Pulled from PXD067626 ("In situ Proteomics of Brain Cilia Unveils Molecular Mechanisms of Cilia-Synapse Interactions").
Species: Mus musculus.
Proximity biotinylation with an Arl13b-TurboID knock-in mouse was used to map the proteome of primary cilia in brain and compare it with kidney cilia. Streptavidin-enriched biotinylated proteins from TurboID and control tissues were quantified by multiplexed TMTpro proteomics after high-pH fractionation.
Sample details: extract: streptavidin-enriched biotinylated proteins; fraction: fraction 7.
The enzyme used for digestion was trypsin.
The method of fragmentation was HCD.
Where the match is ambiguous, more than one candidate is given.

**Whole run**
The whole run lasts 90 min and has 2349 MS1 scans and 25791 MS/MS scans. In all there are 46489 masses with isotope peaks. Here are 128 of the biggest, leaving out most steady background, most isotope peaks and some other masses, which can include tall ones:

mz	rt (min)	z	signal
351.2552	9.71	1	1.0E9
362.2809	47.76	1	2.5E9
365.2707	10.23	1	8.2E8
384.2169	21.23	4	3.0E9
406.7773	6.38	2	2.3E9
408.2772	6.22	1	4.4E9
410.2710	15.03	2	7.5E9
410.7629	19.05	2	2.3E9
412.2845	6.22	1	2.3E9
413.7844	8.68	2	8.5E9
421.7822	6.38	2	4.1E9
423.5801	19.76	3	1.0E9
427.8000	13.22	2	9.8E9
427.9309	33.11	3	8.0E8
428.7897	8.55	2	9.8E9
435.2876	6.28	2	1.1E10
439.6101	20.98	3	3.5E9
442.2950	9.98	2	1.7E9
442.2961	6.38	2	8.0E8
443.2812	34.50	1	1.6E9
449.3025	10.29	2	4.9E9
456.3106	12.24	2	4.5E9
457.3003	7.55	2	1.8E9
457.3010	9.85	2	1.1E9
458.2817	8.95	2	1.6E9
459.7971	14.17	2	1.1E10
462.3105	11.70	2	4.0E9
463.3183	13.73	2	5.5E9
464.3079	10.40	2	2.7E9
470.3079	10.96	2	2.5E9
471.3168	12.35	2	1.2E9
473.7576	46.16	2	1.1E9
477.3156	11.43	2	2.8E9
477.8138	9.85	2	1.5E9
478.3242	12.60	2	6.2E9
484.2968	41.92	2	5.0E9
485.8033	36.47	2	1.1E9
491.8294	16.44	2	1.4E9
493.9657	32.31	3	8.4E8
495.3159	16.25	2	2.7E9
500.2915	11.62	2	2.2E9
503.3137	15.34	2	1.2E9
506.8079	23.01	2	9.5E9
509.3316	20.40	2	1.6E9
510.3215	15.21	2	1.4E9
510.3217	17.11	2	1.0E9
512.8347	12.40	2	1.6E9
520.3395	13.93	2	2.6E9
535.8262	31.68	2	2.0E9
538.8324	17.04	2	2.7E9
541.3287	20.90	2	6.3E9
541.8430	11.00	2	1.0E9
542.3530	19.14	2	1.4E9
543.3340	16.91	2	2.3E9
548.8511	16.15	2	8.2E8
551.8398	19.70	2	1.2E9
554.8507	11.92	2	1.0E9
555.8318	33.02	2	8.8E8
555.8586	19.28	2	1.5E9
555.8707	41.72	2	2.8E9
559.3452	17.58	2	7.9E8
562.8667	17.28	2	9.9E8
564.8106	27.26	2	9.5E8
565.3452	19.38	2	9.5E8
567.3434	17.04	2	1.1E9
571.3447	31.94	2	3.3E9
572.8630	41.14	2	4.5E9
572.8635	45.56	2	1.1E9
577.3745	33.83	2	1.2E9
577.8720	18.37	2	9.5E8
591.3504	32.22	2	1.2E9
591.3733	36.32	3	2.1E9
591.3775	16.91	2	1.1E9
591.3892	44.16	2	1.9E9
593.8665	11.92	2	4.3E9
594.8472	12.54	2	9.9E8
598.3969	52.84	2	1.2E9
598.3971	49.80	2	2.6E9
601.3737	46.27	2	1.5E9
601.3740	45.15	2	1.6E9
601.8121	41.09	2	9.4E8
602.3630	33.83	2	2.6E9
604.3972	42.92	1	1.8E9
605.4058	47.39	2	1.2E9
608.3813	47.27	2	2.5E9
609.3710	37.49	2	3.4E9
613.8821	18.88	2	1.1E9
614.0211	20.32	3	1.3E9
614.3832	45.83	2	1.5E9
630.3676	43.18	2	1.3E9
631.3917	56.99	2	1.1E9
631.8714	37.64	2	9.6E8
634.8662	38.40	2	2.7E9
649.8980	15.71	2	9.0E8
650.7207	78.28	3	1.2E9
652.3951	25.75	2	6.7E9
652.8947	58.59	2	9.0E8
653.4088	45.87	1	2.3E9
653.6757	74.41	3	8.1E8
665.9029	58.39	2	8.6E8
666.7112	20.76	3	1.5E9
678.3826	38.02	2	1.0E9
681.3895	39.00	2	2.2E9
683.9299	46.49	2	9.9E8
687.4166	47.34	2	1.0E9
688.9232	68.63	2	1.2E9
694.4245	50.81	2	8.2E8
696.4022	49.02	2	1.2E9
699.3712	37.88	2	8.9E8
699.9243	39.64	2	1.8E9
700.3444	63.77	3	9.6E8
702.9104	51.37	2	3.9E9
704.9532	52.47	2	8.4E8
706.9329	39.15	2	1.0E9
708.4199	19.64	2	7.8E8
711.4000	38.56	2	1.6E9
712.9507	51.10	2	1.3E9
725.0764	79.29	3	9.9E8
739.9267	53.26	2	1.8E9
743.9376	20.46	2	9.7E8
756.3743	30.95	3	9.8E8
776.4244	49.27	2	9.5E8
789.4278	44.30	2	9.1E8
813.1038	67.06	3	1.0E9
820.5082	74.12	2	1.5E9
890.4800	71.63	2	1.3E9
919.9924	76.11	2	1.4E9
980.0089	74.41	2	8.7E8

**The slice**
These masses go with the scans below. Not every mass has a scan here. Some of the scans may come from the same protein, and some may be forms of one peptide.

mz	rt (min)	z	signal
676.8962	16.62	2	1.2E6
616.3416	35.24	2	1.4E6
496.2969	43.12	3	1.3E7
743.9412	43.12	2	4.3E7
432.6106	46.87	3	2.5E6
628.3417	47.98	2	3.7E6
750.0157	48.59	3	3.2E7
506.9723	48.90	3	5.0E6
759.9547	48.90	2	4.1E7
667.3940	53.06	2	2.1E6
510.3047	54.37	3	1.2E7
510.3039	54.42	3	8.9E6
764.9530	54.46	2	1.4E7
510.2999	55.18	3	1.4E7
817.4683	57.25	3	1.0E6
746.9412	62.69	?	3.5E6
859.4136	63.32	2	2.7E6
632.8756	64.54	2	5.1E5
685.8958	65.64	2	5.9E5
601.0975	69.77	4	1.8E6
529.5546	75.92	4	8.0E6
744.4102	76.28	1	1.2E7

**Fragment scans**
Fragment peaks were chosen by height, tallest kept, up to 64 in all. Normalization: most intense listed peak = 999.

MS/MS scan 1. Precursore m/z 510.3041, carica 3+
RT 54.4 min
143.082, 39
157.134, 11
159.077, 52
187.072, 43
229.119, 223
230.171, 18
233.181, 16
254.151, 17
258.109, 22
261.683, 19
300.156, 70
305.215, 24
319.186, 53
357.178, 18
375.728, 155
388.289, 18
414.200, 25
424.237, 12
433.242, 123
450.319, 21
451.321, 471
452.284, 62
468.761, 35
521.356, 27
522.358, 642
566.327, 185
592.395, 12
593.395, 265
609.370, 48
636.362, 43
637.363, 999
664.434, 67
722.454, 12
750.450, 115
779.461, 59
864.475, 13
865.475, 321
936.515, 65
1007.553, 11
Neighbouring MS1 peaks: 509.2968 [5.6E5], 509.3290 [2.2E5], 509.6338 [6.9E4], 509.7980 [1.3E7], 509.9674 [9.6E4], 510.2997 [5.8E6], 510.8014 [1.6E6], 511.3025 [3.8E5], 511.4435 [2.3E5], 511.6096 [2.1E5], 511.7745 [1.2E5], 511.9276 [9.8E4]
Assignment: [+304.2071]-FGGALDAAAK[+304.2071]
Est. probability: 99%
Other possibilities: n/a
Protein: ATP-citrate synthase (Acly, Q91V92)
Fragment assignments:
- y1 +K[+304.2071], 451.321
- y2 +A, 522.358
- y2^2+, 261.683
- y3 +A, 593.395
- y4 +A, 664.434
- y5 +D, 779.461
- b1 +[+304.2071]-F, 452.284
- b3 +GG, 566.327
- b4 +A, 637.363
- b5 +L, 750.450
- b6 +D, 865.475
- b7 +A, 936.515
- b8 +A, 1007.553
- a4, 609.370
- a5, 722.454
- int(AA), 143.082
- int(DA-CO), 159.077
- int(DA), 187.072
- int(LD), 229.119
- int(DAA), 258.109
- int(ALD), 300.156
- int(GALD), 357.178
- cleaved tag, 305.215

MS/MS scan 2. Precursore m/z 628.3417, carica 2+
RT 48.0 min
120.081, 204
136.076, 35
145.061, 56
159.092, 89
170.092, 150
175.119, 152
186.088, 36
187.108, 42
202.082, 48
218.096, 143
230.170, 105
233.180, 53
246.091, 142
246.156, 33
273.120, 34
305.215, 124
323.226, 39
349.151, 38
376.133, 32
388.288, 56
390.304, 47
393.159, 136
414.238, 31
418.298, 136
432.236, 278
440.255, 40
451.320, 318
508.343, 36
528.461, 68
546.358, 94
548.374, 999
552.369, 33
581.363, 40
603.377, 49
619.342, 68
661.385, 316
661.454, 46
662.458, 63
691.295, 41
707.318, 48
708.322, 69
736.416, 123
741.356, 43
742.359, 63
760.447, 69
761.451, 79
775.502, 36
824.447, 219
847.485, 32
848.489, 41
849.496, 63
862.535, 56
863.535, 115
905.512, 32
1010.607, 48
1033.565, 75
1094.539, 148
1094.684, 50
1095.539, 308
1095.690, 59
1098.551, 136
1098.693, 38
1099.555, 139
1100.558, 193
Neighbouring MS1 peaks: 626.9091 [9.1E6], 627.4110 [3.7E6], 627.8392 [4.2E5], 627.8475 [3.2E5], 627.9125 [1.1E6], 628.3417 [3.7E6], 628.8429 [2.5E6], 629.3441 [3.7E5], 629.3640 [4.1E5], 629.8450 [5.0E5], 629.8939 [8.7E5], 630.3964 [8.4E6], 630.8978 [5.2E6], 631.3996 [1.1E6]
Assignment: [+304.2071]-YLQDWAR
Est. probability: 90%
Other possibilities: n/a
Protein: LYR motif-containing protein 2 (Lyrm2, Q8R033)
Fragment assignments:
- y1 +R, 175.119
- y2 +A, 246.156
- y3 +W, 432.236
- b2 +[+304.2071]-YL, 581.363
- b4 +QD, 824.447
- p-H2O^2+, 619.342
- imm(Y), 136.076
- imm(W), 159.092
- cleaved tag, 305.215

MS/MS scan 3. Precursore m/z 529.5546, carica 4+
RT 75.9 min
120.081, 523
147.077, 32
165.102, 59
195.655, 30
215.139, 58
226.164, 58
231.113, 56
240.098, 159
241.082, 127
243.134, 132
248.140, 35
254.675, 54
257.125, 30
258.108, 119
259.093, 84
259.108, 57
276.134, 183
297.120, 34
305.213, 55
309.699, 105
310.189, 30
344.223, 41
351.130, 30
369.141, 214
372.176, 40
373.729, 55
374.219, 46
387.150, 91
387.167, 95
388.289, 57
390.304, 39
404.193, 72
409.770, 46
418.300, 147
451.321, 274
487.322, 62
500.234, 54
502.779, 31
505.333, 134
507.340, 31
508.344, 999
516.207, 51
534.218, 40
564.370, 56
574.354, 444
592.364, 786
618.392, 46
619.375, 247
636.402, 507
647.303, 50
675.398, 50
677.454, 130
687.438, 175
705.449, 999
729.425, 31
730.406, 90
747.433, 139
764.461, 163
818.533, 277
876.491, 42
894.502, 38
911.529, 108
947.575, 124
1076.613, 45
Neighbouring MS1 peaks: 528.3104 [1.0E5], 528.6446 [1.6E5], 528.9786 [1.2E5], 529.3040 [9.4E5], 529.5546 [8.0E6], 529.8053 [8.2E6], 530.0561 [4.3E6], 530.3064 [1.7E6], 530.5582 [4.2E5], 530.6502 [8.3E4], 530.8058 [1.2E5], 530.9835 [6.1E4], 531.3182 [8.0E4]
Assignment: [+304.2071]-ISSLLEEQFQQGK[+304.2071]
Est. probability: 99%
Other possibilities: n/a
Protein: Small ribosomal subunit protein eS8 (Rps8, P62242)
Fragment assignments:
- y1 +K[+304.2071], 451.321
- y1^2+, 226.164
- y2 +G, 508.344
- y2^2+, 254.675
- y3 +Q, 636.402
- y4 +Q, 764.461
- y5 +F, 911.529
- b1 +[+304.2071]-I, 418.300
- b2 +S, 505.333
- b3 +S, 592.364
- b4 +L, 705.449
- b5 +L, 818.533
- b6 +E, 947.575
- b7 +E, 1076.613
- y3-H2O, 618.392
- y3-NH3, 619.375
- y3-NH3^2+, 310.189
- y4-NH3, 747.433
- y4-NH3^2+, 374.219
- y5-NH3, 894.502
- b2-H2O, 487.322
- b3-H2O, 574.354
- b4-H2O, 687.438
- a1, 390.304
- a3, 564.370
- a4, 677.454
- int(LE-CO), 215.139
- int(EQ-H2O), 240.098
- int(EE-H2O), 241.082
- int(LE), 243.134
- int(QF-CO), 248.140
- int(QQ), 257.125
- int(EQ), 258.108
- int(EE), 259.093
- int(QF), 276.134
- int(EEQ-H2O), 369.141
- int(LEE), 372.176
- int(EEQ), 387.150
- int(QFQ), 404.193
- int(LEEQ), 500.234
- int(EEQF), 534.218
- imm(F), 120.081
- cleaved tag, 305.213

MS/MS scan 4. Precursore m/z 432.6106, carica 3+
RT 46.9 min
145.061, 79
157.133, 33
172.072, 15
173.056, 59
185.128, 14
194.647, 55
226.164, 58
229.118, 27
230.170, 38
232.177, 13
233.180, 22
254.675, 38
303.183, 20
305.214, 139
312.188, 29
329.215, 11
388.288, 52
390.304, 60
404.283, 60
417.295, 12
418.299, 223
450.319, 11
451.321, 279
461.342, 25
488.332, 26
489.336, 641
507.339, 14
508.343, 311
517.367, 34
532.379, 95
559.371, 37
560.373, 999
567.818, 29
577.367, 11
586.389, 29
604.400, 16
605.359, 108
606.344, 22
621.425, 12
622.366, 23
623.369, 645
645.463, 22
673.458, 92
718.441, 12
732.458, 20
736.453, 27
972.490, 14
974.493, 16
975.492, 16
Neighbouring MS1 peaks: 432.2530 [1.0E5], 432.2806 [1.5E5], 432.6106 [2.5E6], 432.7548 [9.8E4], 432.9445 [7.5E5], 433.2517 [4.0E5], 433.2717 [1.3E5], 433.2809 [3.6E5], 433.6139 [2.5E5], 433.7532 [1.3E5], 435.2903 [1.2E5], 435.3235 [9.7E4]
Assignment: unidentified

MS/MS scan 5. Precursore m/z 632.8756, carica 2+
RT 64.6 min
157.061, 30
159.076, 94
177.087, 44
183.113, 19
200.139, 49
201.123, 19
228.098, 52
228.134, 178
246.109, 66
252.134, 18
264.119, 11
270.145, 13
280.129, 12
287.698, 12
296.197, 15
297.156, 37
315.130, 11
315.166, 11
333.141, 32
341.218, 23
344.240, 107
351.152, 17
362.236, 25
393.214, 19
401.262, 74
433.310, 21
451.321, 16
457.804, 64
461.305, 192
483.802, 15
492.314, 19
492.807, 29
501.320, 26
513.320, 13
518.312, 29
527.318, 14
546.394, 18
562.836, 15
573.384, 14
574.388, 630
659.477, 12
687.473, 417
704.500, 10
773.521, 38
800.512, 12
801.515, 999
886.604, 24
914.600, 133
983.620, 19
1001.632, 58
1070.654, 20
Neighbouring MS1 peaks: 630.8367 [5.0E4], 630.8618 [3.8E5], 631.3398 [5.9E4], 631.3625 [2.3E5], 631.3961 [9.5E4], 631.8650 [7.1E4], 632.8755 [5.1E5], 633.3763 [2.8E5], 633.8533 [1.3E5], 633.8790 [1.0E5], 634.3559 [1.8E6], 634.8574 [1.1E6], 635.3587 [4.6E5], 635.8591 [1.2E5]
Assignment: [+304.2071]-GVILNISSAS
Est. probability: 99%
Other possibilities: n/a
Protein: Very-long-chain 3-oxoacyl-CoA reductase (Hsd17b12, O70503)
Fragment assignments:
- y2 +AS, 177.087
- y3 +S, 264.119
- y4 +S, 351.152
- b1 +[+304.2071]-G, 362.236
- b2 +V, 461.305
- b3 +I, 574.388
- b4 +L, 687.473
- b5 +N, 801.515
- b6 +I, 914.600
- b7 +S, 1001.632
- y2-H2O, 159.076
- y3-H2O, 246.109
- y4-H2O, 333.141
- b7-H2O, 983.620
- b8-H2O, 1070.654
- a2, 433.310
- a3, 546.394
- a4, 659.477
- a5, 773.521
- a6, 886.604
- int(IS-H2O), 183.113
- int(LN-CO), 200.139
- int(IS), 201.123
- int(LN), 228.134
- int(NIS-H2O), 297.156
- int(NIS), 315.166
- int(ILN), 341.218

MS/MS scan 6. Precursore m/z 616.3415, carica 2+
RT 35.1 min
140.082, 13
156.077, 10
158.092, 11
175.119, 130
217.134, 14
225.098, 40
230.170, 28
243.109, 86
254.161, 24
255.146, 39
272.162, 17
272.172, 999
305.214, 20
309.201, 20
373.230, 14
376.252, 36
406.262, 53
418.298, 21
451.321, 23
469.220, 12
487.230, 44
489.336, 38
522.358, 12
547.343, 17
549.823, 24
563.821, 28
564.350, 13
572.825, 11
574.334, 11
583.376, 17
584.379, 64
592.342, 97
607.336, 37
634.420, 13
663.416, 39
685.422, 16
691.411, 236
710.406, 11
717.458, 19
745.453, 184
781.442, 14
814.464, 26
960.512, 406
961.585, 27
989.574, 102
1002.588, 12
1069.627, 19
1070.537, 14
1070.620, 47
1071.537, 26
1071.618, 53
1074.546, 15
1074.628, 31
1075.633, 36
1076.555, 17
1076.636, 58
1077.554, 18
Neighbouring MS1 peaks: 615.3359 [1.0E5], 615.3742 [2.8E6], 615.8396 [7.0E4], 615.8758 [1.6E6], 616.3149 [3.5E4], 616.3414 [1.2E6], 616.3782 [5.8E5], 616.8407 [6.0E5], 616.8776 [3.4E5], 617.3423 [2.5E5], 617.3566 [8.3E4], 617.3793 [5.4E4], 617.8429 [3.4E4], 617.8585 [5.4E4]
Assignment: [+304.2071]-TWVPGDPR
Est. probability: 95%
Other possibilities: n/a
Protein: Mediator of RNA polymerase II transcription subunit 4 (Med4, Q9CQA5)
Fragment assignments:
- y1 +R, 175.119
- y2 +P, 272.172
- b1 +[+304.2071]-T, 406.262
- b2 +W, 592.342
- b3 +V, 691.411
- b6 +PGD, 960.512
- y1-NH3, 158.092
- y2-H2O, 254.161
- y2-NH3, 255.146
- b2-H2O, 574.334
- a2, 564.350
- a3, 663.416
- p-H2O^2+, 607.336
- cleaved tag, 305.214

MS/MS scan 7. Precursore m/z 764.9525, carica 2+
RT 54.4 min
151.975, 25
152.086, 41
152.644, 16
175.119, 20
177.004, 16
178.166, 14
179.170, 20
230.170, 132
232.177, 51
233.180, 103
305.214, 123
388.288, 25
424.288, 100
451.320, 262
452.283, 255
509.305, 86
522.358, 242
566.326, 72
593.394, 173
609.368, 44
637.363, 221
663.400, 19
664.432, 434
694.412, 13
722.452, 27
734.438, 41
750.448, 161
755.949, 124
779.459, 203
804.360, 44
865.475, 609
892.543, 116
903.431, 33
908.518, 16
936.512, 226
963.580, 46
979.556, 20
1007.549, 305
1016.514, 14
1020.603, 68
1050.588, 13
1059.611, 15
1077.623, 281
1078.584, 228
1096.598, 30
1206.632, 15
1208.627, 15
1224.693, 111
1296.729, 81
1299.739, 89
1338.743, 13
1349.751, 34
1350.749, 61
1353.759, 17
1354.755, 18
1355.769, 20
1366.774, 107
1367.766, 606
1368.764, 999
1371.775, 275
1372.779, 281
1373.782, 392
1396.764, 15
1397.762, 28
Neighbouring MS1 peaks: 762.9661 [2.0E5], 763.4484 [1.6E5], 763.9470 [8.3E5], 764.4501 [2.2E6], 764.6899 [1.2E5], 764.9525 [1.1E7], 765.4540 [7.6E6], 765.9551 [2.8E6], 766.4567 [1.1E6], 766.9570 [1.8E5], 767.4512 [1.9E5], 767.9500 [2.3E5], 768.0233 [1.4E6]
Same neutral mass as scan 1, in a different charge state and at about the same time. Recurring here: that scan's b6, b7, b8, y1, y2, y3, y4 and y5.
Assignment: [+304.2071]-FGGALDAAAK[+304.2071]
Est. probability: 99%
Other possibilities: n/a
Protein: ATP-citrate synthase (Acly, Q91V92)
Fragment assignments:
- y1 +K[+304.2071], 451.320
- y2 +A, 522.358
- y3 +A, 593.394
- y4 +A, 664.432
- y5 +D, 779.459
- y6 +L, 892.543
- y7 +A, 963.580
- y8 +G, 1020.603
- y9 +G, 1077.623
- b1 +[+304.2071]-F, 452.283
- b2 +G, 509.305
- b3 +G, 566.326
- b4 +A, 637.363
- b5 +L, 750.448
- b6 +D, 865.475
- b7 +A, 936.512
- b8 +A, 1007.549
- b9 +A, 1078.584
- y9-H2O, 1059.611
- a1, 424.288
- a4, 609.368
- a5, 722.452
- a7, 908.518
- a8, 979.556
- a9, 1050.588
- p-H2O^2+, 755.949
- cleaved tag, 305.214

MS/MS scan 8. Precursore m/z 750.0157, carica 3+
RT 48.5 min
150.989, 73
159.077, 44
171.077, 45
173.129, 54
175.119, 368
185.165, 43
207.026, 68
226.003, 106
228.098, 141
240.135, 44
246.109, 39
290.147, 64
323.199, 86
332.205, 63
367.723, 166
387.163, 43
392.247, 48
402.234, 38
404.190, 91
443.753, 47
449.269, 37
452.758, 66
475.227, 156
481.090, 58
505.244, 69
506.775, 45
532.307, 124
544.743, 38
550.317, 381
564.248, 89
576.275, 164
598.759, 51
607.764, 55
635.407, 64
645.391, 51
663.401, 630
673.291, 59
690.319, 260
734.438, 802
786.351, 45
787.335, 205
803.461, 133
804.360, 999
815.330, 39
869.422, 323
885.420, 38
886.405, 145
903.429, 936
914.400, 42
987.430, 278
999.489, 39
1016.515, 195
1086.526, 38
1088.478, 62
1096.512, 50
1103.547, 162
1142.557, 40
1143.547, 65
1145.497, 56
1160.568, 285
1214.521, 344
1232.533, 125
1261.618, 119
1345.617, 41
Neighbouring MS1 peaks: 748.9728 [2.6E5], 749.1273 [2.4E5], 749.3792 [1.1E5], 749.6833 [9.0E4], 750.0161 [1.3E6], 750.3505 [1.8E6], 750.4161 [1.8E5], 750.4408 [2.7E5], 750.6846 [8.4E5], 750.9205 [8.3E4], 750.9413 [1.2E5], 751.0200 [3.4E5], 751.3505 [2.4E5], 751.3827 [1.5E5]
Assignment: no confident match

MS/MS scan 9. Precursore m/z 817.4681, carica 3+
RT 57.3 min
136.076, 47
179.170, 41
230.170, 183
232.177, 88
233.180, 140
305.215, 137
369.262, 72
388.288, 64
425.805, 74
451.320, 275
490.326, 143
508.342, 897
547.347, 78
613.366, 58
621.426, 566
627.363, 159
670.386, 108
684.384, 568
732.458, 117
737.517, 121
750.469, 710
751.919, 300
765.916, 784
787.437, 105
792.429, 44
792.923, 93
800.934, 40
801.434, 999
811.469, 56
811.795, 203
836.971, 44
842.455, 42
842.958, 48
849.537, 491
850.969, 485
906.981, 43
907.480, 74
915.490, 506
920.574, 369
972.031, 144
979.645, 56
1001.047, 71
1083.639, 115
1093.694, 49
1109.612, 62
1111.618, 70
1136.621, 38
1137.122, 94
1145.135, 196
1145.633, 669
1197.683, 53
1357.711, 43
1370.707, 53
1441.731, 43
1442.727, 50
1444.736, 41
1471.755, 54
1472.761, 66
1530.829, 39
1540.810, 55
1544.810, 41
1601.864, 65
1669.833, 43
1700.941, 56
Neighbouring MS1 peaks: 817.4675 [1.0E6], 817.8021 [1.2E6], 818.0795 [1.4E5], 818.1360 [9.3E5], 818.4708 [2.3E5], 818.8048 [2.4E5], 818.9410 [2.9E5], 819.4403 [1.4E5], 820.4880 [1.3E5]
Assignment: [+304.2071]-K[+304.2071]LENC[+57.0215]NYAVELGK[+304.2071]
Est. probability: 65%
Other possibilities: [+304.2071]-K[+304.2071]IENC[+57.0215]NYAVELGK[+304.2071] (prob. 35%)
Protein: Plastin-3 (Pls3, Q99K51) (or a close relative)
Fragment assignments (top candidate):
- y1 +K[+304.2071], 451.320
- y2 +G, 508.342
- y3 +L, 621.426
- y4 +E, 750.469
- y5 +V, 849.537
- y6 +A, 920.574
- y7 +Y, 1083.639
- y8 +N, 1197.683
- y9 +C[+57.0215], 1357.711
- y10 +N, 1471.755
- b1 +[+304.2071]-K[+304.2071], 737.517
- b1^2+, 369.262
- b2^2+ +L, 425.805
- b3 +E, 979.645
- b3^2+, 490.326
- b4 +N, 1093.694
- b4^2+, 547.347
- b5^2+ +C[+57.0215], 627.363
- b6^2+ +N, 684.384
- b7 +Y, 1530.829
- b7^2+, 765.916
- b8 +A, 1601.864
- b8^2+, 801.434
- b9 +V, 1700.941
- b9^2+, 850.969
- b10^2+ +E, 915.490
- b11^2+ +L, 972.031
- y4-H2O, 732.458
- b8-H2O^2+, 792.429
- b8-NH3^2+, 792.923
- b9-NH3^2+, 842.455
- b10-NH3^2+, 906.981
- p-H2O^3+, 811.469
- p-NH3^3+, 811.795
- imm(Y), 136.076
- cleaved tag, 305.215
- b9-NH3^2+ isotope, 842.958
- b10-NH3^2+ isotope, 907.480
- y10 isotope, 1472.761

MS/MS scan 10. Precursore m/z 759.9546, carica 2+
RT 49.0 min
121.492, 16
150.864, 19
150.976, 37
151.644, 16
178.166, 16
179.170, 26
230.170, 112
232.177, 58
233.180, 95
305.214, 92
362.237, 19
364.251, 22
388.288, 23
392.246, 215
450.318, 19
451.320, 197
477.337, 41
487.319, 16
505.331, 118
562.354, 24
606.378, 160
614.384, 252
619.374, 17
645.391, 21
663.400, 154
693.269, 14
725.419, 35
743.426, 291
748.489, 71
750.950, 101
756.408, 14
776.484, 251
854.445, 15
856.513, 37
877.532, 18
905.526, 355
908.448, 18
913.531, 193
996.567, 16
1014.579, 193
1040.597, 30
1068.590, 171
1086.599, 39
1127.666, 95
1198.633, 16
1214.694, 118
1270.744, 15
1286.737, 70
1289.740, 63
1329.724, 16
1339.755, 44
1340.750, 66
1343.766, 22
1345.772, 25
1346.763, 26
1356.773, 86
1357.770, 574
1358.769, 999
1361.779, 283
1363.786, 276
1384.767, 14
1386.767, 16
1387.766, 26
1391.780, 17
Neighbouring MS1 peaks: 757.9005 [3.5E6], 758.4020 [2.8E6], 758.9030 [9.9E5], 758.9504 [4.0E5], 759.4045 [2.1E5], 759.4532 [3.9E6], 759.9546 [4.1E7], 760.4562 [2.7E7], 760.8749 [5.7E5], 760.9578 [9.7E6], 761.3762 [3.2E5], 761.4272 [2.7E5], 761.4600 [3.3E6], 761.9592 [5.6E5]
Assignment: [+304.2071]-SLTGIEYK[+304.2071]
Est. probability: 90%
Other possibilities: n/a
Fragment assignments:
- y1 +K[+304.2071], 451.320
- y2 +Y, 614.384
- y3 +E, 743.426
- y4 +I, 856.513
- y5 +G, 913.531
- y6 +T, 1014.579
- y7 +L, 1127.666
- b1 +[+304.2071]-S, 392.246
- b2 +L, 505.331
- b3 +T, 606.378
- b4 +G, 663.400
- b5 +I, 776.484
- b6 +E, 905.526
- b7 +Y, 1068.590
- y3-H2O, 725.419
- y6-H2O, 996.567
- b2-H2O, 487.319
- b4-H2O, 645.391
- a1, 364.251
- a2, 477.337
- a5, 748.489
- a6, 877.532
- a7, 1040.597
- p-H2O^2+, 750.950
- cleaved tag, 305.214

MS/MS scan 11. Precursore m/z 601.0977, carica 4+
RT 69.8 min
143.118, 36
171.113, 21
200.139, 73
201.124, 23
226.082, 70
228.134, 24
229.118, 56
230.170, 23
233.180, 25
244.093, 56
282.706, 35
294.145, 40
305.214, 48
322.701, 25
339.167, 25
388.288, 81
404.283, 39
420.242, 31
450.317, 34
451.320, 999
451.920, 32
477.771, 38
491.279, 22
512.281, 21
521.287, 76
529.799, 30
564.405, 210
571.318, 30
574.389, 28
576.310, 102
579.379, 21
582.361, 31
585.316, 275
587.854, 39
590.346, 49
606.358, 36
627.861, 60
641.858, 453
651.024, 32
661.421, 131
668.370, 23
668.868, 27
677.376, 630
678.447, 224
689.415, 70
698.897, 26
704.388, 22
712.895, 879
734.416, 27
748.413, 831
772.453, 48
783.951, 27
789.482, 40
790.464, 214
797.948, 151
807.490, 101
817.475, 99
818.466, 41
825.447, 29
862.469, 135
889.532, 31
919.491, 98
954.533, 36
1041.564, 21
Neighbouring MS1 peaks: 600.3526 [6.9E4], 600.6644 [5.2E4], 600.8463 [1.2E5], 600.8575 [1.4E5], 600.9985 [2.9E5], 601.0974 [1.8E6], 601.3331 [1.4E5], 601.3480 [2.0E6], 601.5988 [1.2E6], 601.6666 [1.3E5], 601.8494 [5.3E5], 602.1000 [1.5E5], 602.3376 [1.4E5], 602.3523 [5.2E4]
Assignment: [+304.2071]-DAVVQHSQLAAAVENLK[+304.2071]
Est. probability: 99%
Other possibilities: n/a
Protein: Exocyst complex component 3 (Exoc3, Q6KAR6)
Fragment assignments:
- y1 +K[+304.2071], 451.320
- y2 +L, 564.405
- y2^2+, 282.706
- y3 +N, 678.447
- y4 +E, 807.490
- b1 +[+304.2071]-D, 420.242
- b2 +A, 491.279
- b3 +V, 590.346
- b4 +V, 689.415
- b5 +Q, 817.475
- b6 +H, 954.533
- b6^2+, 477.771
- b7 +S, 1041.564
- b7^2+, 521.287
- b8^2+ +Q, 585.316
- b9^2+ +L, 641.858
- b10^2+ +A, 677.376
- b11^2+ +A, 712.895
- b12^2+ +A, 748.413
- b13^2+ +V, 797.948
- b14^2+ +E, 862.469
- b15^2+ +N, 919.491
- y3-NH3, 661.421
- y4-H2O, 789.482
- y4-NH3, 790.464
- y5-NH3, 889.532
- y12-H2O^2+, 783.951
- b7-H2O^2+, 512.281
- b8-H2O^2+, 576.310
- b10-H2O^2+, 668.370
- b10-NH3^2+, 668.868
- b11-NH3^2+, 704.388
- int(AV-CO), 143.118
- int(AV), 171.113
- int(VQ-CO), 200.139
- int(VE-CO), 201.124
- int(EN-H2O), 226.082
- int(VQ), 228.134
- int(VE), 229.118
- int(EN), 244.093
- cleaved tag, 305.214

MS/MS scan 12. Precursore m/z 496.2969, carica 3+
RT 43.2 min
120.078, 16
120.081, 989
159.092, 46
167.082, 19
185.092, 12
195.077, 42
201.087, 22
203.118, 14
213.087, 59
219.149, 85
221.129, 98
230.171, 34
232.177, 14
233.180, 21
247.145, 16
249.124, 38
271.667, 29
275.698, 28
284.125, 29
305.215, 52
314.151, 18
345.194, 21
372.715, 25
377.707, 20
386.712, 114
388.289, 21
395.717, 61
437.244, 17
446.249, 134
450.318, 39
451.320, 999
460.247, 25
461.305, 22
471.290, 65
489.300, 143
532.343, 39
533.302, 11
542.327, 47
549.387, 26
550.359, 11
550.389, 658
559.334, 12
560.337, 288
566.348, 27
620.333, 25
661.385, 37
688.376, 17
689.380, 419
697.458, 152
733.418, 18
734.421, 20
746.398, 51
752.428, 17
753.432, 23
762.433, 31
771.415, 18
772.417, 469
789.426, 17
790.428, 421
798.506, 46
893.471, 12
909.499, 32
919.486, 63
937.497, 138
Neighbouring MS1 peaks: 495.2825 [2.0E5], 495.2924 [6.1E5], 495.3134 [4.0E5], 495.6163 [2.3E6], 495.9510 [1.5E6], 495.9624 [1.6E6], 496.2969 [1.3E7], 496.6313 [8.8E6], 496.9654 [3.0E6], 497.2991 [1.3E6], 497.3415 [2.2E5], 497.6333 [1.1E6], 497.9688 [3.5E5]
Assignment: [+304.2071]-PSAETFVK[+304.2071]
Est. probability: 99%
Other possibilities: n/a
Protein: Very-long-chain 3-oxoacyl-CoA reductase (Hsd17b12, O70503)
Fragment assignments:
- y1 +K[+304.2071], 451.320
- y2 +V, 550.389
- y2^2+, 275.698
- y3 +F, 697.458
- y4 +T, 798.506
- b2 +[+304.2071]-PS, 489.300
- b3 +A, 560.337
- b4 +E, 689.380
- b5 +T, 790.428
- b6 +F, 937.497
- b2-H2O, 471.290
- b3-H2O, 542.327
- b5-H2O, 772.417
- b6-H2O, 919.486
- a2, 461.305
- a3, 532.343
- a4, 661.385
- a5, 762.433
- a6, 909.499
- int(AE), 201.087
- int(FV-CO), 219.149
- int(TF-CO), 221.129
- int(FV), 247.145
- int(TF), 249.124
- imm(F), 120.081
- cleaved tag, 305.215

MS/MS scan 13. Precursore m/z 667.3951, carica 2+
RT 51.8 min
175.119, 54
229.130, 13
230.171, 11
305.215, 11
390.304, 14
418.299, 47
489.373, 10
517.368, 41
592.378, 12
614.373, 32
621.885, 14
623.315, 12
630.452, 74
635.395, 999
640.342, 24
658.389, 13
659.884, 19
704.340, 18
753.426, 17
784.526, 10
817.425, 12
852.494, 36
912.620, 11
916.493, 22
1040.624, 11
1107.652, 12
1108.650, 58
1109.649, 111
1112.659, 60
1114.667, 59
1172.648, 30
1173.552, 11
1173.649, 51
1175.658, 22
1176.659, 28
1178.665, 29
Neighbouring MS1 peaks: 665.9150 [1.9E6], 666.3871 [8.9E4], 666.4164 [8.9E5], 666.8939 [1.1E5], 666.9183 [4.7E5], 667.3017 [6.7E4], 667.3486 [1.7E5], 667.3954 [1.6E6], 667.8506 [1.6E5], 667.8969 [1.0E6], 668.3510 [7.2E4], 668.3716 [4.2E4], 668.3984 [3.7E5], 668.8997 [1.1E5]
Assignment: [+304.2071]-LVLPGM[+15.9949]VER
Est. probability: 50%
Other possibilities: [+304.2071]-IVLPGM[+15.9949]VER (prob. 50%)
Protein: Very-long-chain 3-oxoacyl-CoA reductase (Hsd17b12, O70503) (or a close relative)
Fragment assignments (top candidate):
- y1 +R, 175.119
- y6, 704.340
- y7 +L, 817.425
- y8 +V, 916.493
- b1 +[+304.2071]-L, 418.299
- b2 +V, 517.368
- b3 +L, 630.452
- b5 +PG, 784.526
- y6-CH4SO, 640.342
- y7-CH4SO, 753.426
- y8-CH4SO, 852.494
- a1, 390.304
- a2, 489.373
- p-CH4SO^2+, 635.395
- p-H2O^2+, 658.389
- cleaved tag, 305.215

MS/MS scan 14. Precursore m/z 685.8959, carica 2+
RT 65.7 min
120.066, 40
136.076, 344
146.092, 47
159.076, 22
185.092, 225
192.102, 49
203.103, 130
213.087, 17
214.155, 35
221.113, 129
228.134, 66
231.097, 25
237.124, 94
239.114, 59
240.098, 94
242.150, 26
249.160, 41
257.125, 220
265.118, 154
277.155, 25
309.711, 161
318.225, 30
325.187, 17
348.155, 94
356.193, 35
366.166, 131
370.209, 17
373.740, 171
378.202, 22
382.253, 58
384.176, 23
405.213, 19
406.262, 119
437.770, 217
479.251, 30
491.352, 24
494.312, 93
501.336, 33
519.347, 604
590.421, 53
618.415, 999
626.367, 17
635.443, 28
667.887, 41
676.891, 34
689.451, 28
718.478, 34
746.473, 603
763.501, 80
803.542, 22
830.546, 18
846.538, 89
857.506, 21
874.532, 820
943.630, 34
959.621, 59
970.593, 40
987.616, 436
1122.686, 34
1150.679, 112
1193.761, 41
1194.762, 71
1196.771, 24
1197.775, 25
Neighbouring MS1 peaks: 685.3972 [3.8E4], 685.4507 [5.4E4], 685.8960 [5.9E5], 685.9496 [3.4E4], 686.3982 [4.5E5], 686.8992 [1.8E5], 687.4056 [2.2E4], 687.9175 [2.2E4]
Assignment: [+304.2071]-TLVQQLYTT
Est. probability: 99%
Other possibilities: n/a
Protein: Calcium uniporter protein, mitochondrial (Mcu, Q3UMR5)
Fragment assignments:
- y1 +T, 120.066
- y2 +T, 221.113
- y3 +Y, 384.176
- b1 +[+304.2071]-T, 406.262
- b2 +L, 519.347
- b3 +V, 618.415
- b4 +Q, 746.473
- b5 +Q, 874.532
- b6 +L, 987.616
- b7 +Y, 1150.679
- y2-H2O, 203.103
- y3-H2O, 366.166
- y4-H2O, 479.251
- b2-H2O, 501.336
- b5-NH3, 857.506
- b6-NH3, 970.593
- a2, 491.352
- a3, 590.421
- a4, 718.478
- a5, 846.538
- a6, 959.621
- a7, 1122.686
- p-H2O^2+, 676.891
- int(QL-CO), 214.155
- int(VQ), 228.134
- int(YT-CO), 237.124
- int(QL), 242.150
- int(LY-CO), 249.160
- int(QQ), 257.125
- int(YT), 265.118
- int(LY), 277.155
- int(VQQ), 356.193
- int(QQL), 370.209
- int(LYT), 378.202
- int(QLY), 405.213
- imm(Y), 136.076

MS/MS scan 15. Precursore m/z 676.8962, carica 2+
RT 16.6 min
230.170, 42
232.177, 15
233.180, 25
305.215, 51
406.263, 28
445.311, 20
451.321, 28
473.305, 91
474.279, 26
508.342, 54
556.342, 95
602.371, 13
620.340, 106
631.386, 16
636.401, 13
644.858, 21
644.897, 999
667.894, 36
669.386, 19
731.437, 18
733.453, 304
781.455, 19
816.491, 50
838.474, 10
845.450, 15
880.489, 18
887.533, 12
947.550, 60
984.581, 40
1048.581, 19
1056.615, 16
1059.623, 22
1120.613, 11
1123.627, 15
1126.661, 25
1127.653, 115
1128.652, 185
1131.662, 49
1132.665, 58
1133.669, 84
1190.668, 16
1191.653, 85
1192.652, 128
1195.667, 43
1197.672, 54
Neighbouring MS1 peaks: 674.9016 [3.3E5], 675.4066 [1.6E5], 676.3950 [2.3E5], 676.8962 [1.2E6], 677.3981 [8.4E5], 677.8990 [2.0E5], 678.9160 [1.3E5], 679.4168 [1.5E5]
Assignment: [+304.2071]-PAM[+15.9949]PQGK[+304.2071]
Est. probability: 99%
Other possibilities: n/a
Protein: ATP-citrate synthase (Acly, Q91V92)
Fragment assignments:
- y1 +K[+304.2071], 451.321
- y2 +G, 508.342
- y3 +Q, 636.401
- y4 +P, 733.453
- y5 +M[+15.9949], 880.489
- b2 +[+304.2071]-PA, 473.305
- b3 +M[+15.9949], 620.340
- b5 +PQ, 845.450
- y5-CH4SO, 816.491
- y6-CH4SO, 887.533
- b3-CH4SO, 556.342
- b5-CH4SO, 781.455
- b6-CH4SO, 838.474
- a2, 445.311
- p-CH4SO^2+, 644.897
- p-H2O^2+, 667.894
- cleaved tag, 305.215

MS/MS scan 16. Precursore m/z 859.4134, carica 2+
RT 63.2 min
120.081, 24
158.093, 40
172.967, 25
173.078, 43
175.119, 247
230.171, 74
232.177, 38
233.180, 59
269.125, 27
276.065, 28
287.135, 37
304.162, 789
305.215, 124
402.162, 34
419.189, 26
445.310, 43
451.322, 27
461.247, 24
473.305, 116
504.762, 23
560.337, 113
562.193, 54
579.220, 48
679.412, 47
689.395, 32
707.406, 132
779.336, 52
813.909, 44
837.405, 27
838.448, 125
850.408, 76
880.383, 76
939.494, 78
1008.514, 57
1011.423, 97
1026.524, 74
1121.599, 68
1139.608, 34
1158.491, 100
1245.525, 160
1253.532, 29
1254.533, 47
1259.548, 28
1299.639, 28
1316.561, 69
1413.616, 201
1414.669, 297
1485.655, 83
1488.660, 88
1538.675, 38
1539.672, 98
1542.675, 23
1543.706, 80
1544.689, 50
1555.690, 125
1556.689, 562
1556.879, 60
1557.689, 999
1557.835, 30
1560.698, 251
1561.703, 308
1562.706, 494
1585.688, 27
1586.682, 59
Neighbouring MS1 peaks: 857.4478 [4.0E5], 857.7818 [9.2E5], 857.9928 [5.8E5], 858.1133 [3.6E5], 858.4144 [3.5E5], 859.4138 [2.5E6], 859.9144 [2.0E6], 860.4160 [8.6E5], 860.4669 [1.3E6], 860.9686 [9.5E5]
Assignment: [+304.2071]-PASFMTSIC[+57.0215]DER
Est. probability: 99%
Other possibilities: n/a
Protein: ATP-citrate synthase (Acly, Q91V92)
Fragment assignments:
- y1 +R, 175.119
- y2 +E, 304.162
- y3 +D, 419.189
- y4 +C[+57.0215], 579.220
- y6 +SI, 779.336
- y7 +T, 880.383
- y8 +M, 1011.423
- y9 +F, 1158.491
- y10 +S, 1245.525
- y11 +A, 1316.561
- b2 +[+304.2071]-PA, 473.305
- b3 +S, 560.337
- b4 +F, 707.406
- b5 +M, 838.448
- b6 +T, 939.494
- b7 +S, 1026.524
- b8 +I, 1139.608
- b9 +C[+57.0215], 1299.639
- b10 +D, 1414.669
- b11 +E, 1543.706
- y1-NH3, 158.093
- y2-NH3, 287.135
- y3-NH3, 402.162
- y4-NH3, 562.193
- b4-H2O, 689.395
- b7-H2O, 1008.514
- b8-H2O, 1121.599
- a2, 445.310
- a4, 679.412
- p-H2O^2+, 850.408
- int(C[+57.0215]D), 276.065
- imm(F), 120.081
- cleaved tag, 305.215

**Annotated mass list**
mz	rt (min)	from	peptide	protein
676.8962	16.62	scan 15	[+304.2071]-PAM[+15.9949]PQGK[+304.2071]	Acly
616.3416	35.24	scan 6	[+304.2071]-TWVPGDPR	Med4
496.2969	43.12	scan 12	[+304.2071]-PSAETFVK[+304.2071]	Hsd17b12
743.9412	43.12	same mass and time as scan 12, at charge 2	[+304.2071]-PSAETFVK[+304.2071]	Hsd17b12
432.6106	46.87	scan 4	unlabelled	-
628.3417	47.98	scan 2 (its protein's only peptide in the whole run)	[+304.2071]-YLQDWAR	Lyrm2 (rests on one peptide)
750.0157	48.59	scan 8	unlabelled	-
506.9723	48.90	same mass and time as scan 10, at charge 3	[+304.2071]-SLTGIEYK[+304.2071]	-
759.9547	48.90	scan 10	[+304.2071]-SLTGIEYK[+304.2071]	-
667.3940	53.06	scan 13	[+304.2071]-LVLPGM[+15.9949]VER (I or L uncertain)	Hsd17b12 (or a close relative)
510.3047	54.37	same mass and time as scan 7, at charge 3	[+304.2071]-FGGALDAAAK[+304.2071]	Acly
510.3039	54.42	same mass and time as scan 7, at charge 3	[+304.2071]-FGGALDAAAK[+304.2071]	Acly
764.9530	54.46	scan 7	[+304.2071]-FGGALDAAAK[+304.2071]	Acly
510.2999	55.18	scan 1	[+304.2071]-FGGALDAAAK[+304.2071]	Acly
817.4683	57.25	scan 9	[+304.2071]-K[+304.2071]LENC[+57.0215]NYAVELGK[+304.2071] (I or L uncertain)	Pls3 (or a close relative)
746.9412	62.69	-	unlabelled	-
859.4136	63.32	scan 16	[+304.2071]-PASFMTSIC[+57.0215]DER	Acly
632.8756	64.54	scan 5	[+304.2071]-GVILNISSAS	Hsd17b12
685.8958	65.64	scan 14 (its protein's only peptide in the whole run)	[+304.2071]-TLVQQLYTT	Mcu (rests on one peptide)
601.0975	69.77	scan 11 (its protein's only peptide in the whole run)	[+304.2071]-DAVVQHSQLAAAVENLK[+304.2071]	Exoc3 (rests on one peptide)
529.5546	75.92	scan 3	[+304.2071]-ISSLLEEQFQQGK[+304.2071]	Rps8
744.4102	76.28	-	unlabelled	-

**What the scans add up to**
- Scans 1, 7, 15 and 16: 3 peptides of ATP-citrate synthase (Acly, Q91V92). These scans cover residues 472-478, 827-838 and 925-934 of its 1091 residues.
- Scans 5, 12 and 13: 3 peptides of Very-long-chain 3-oxoacyl-CoA reductase (Hsd17b12, O70503). These scans cover residues 171-179, 182-191 and 250-257 of its 312 residues. 1 of the peptides could also come from a close relative.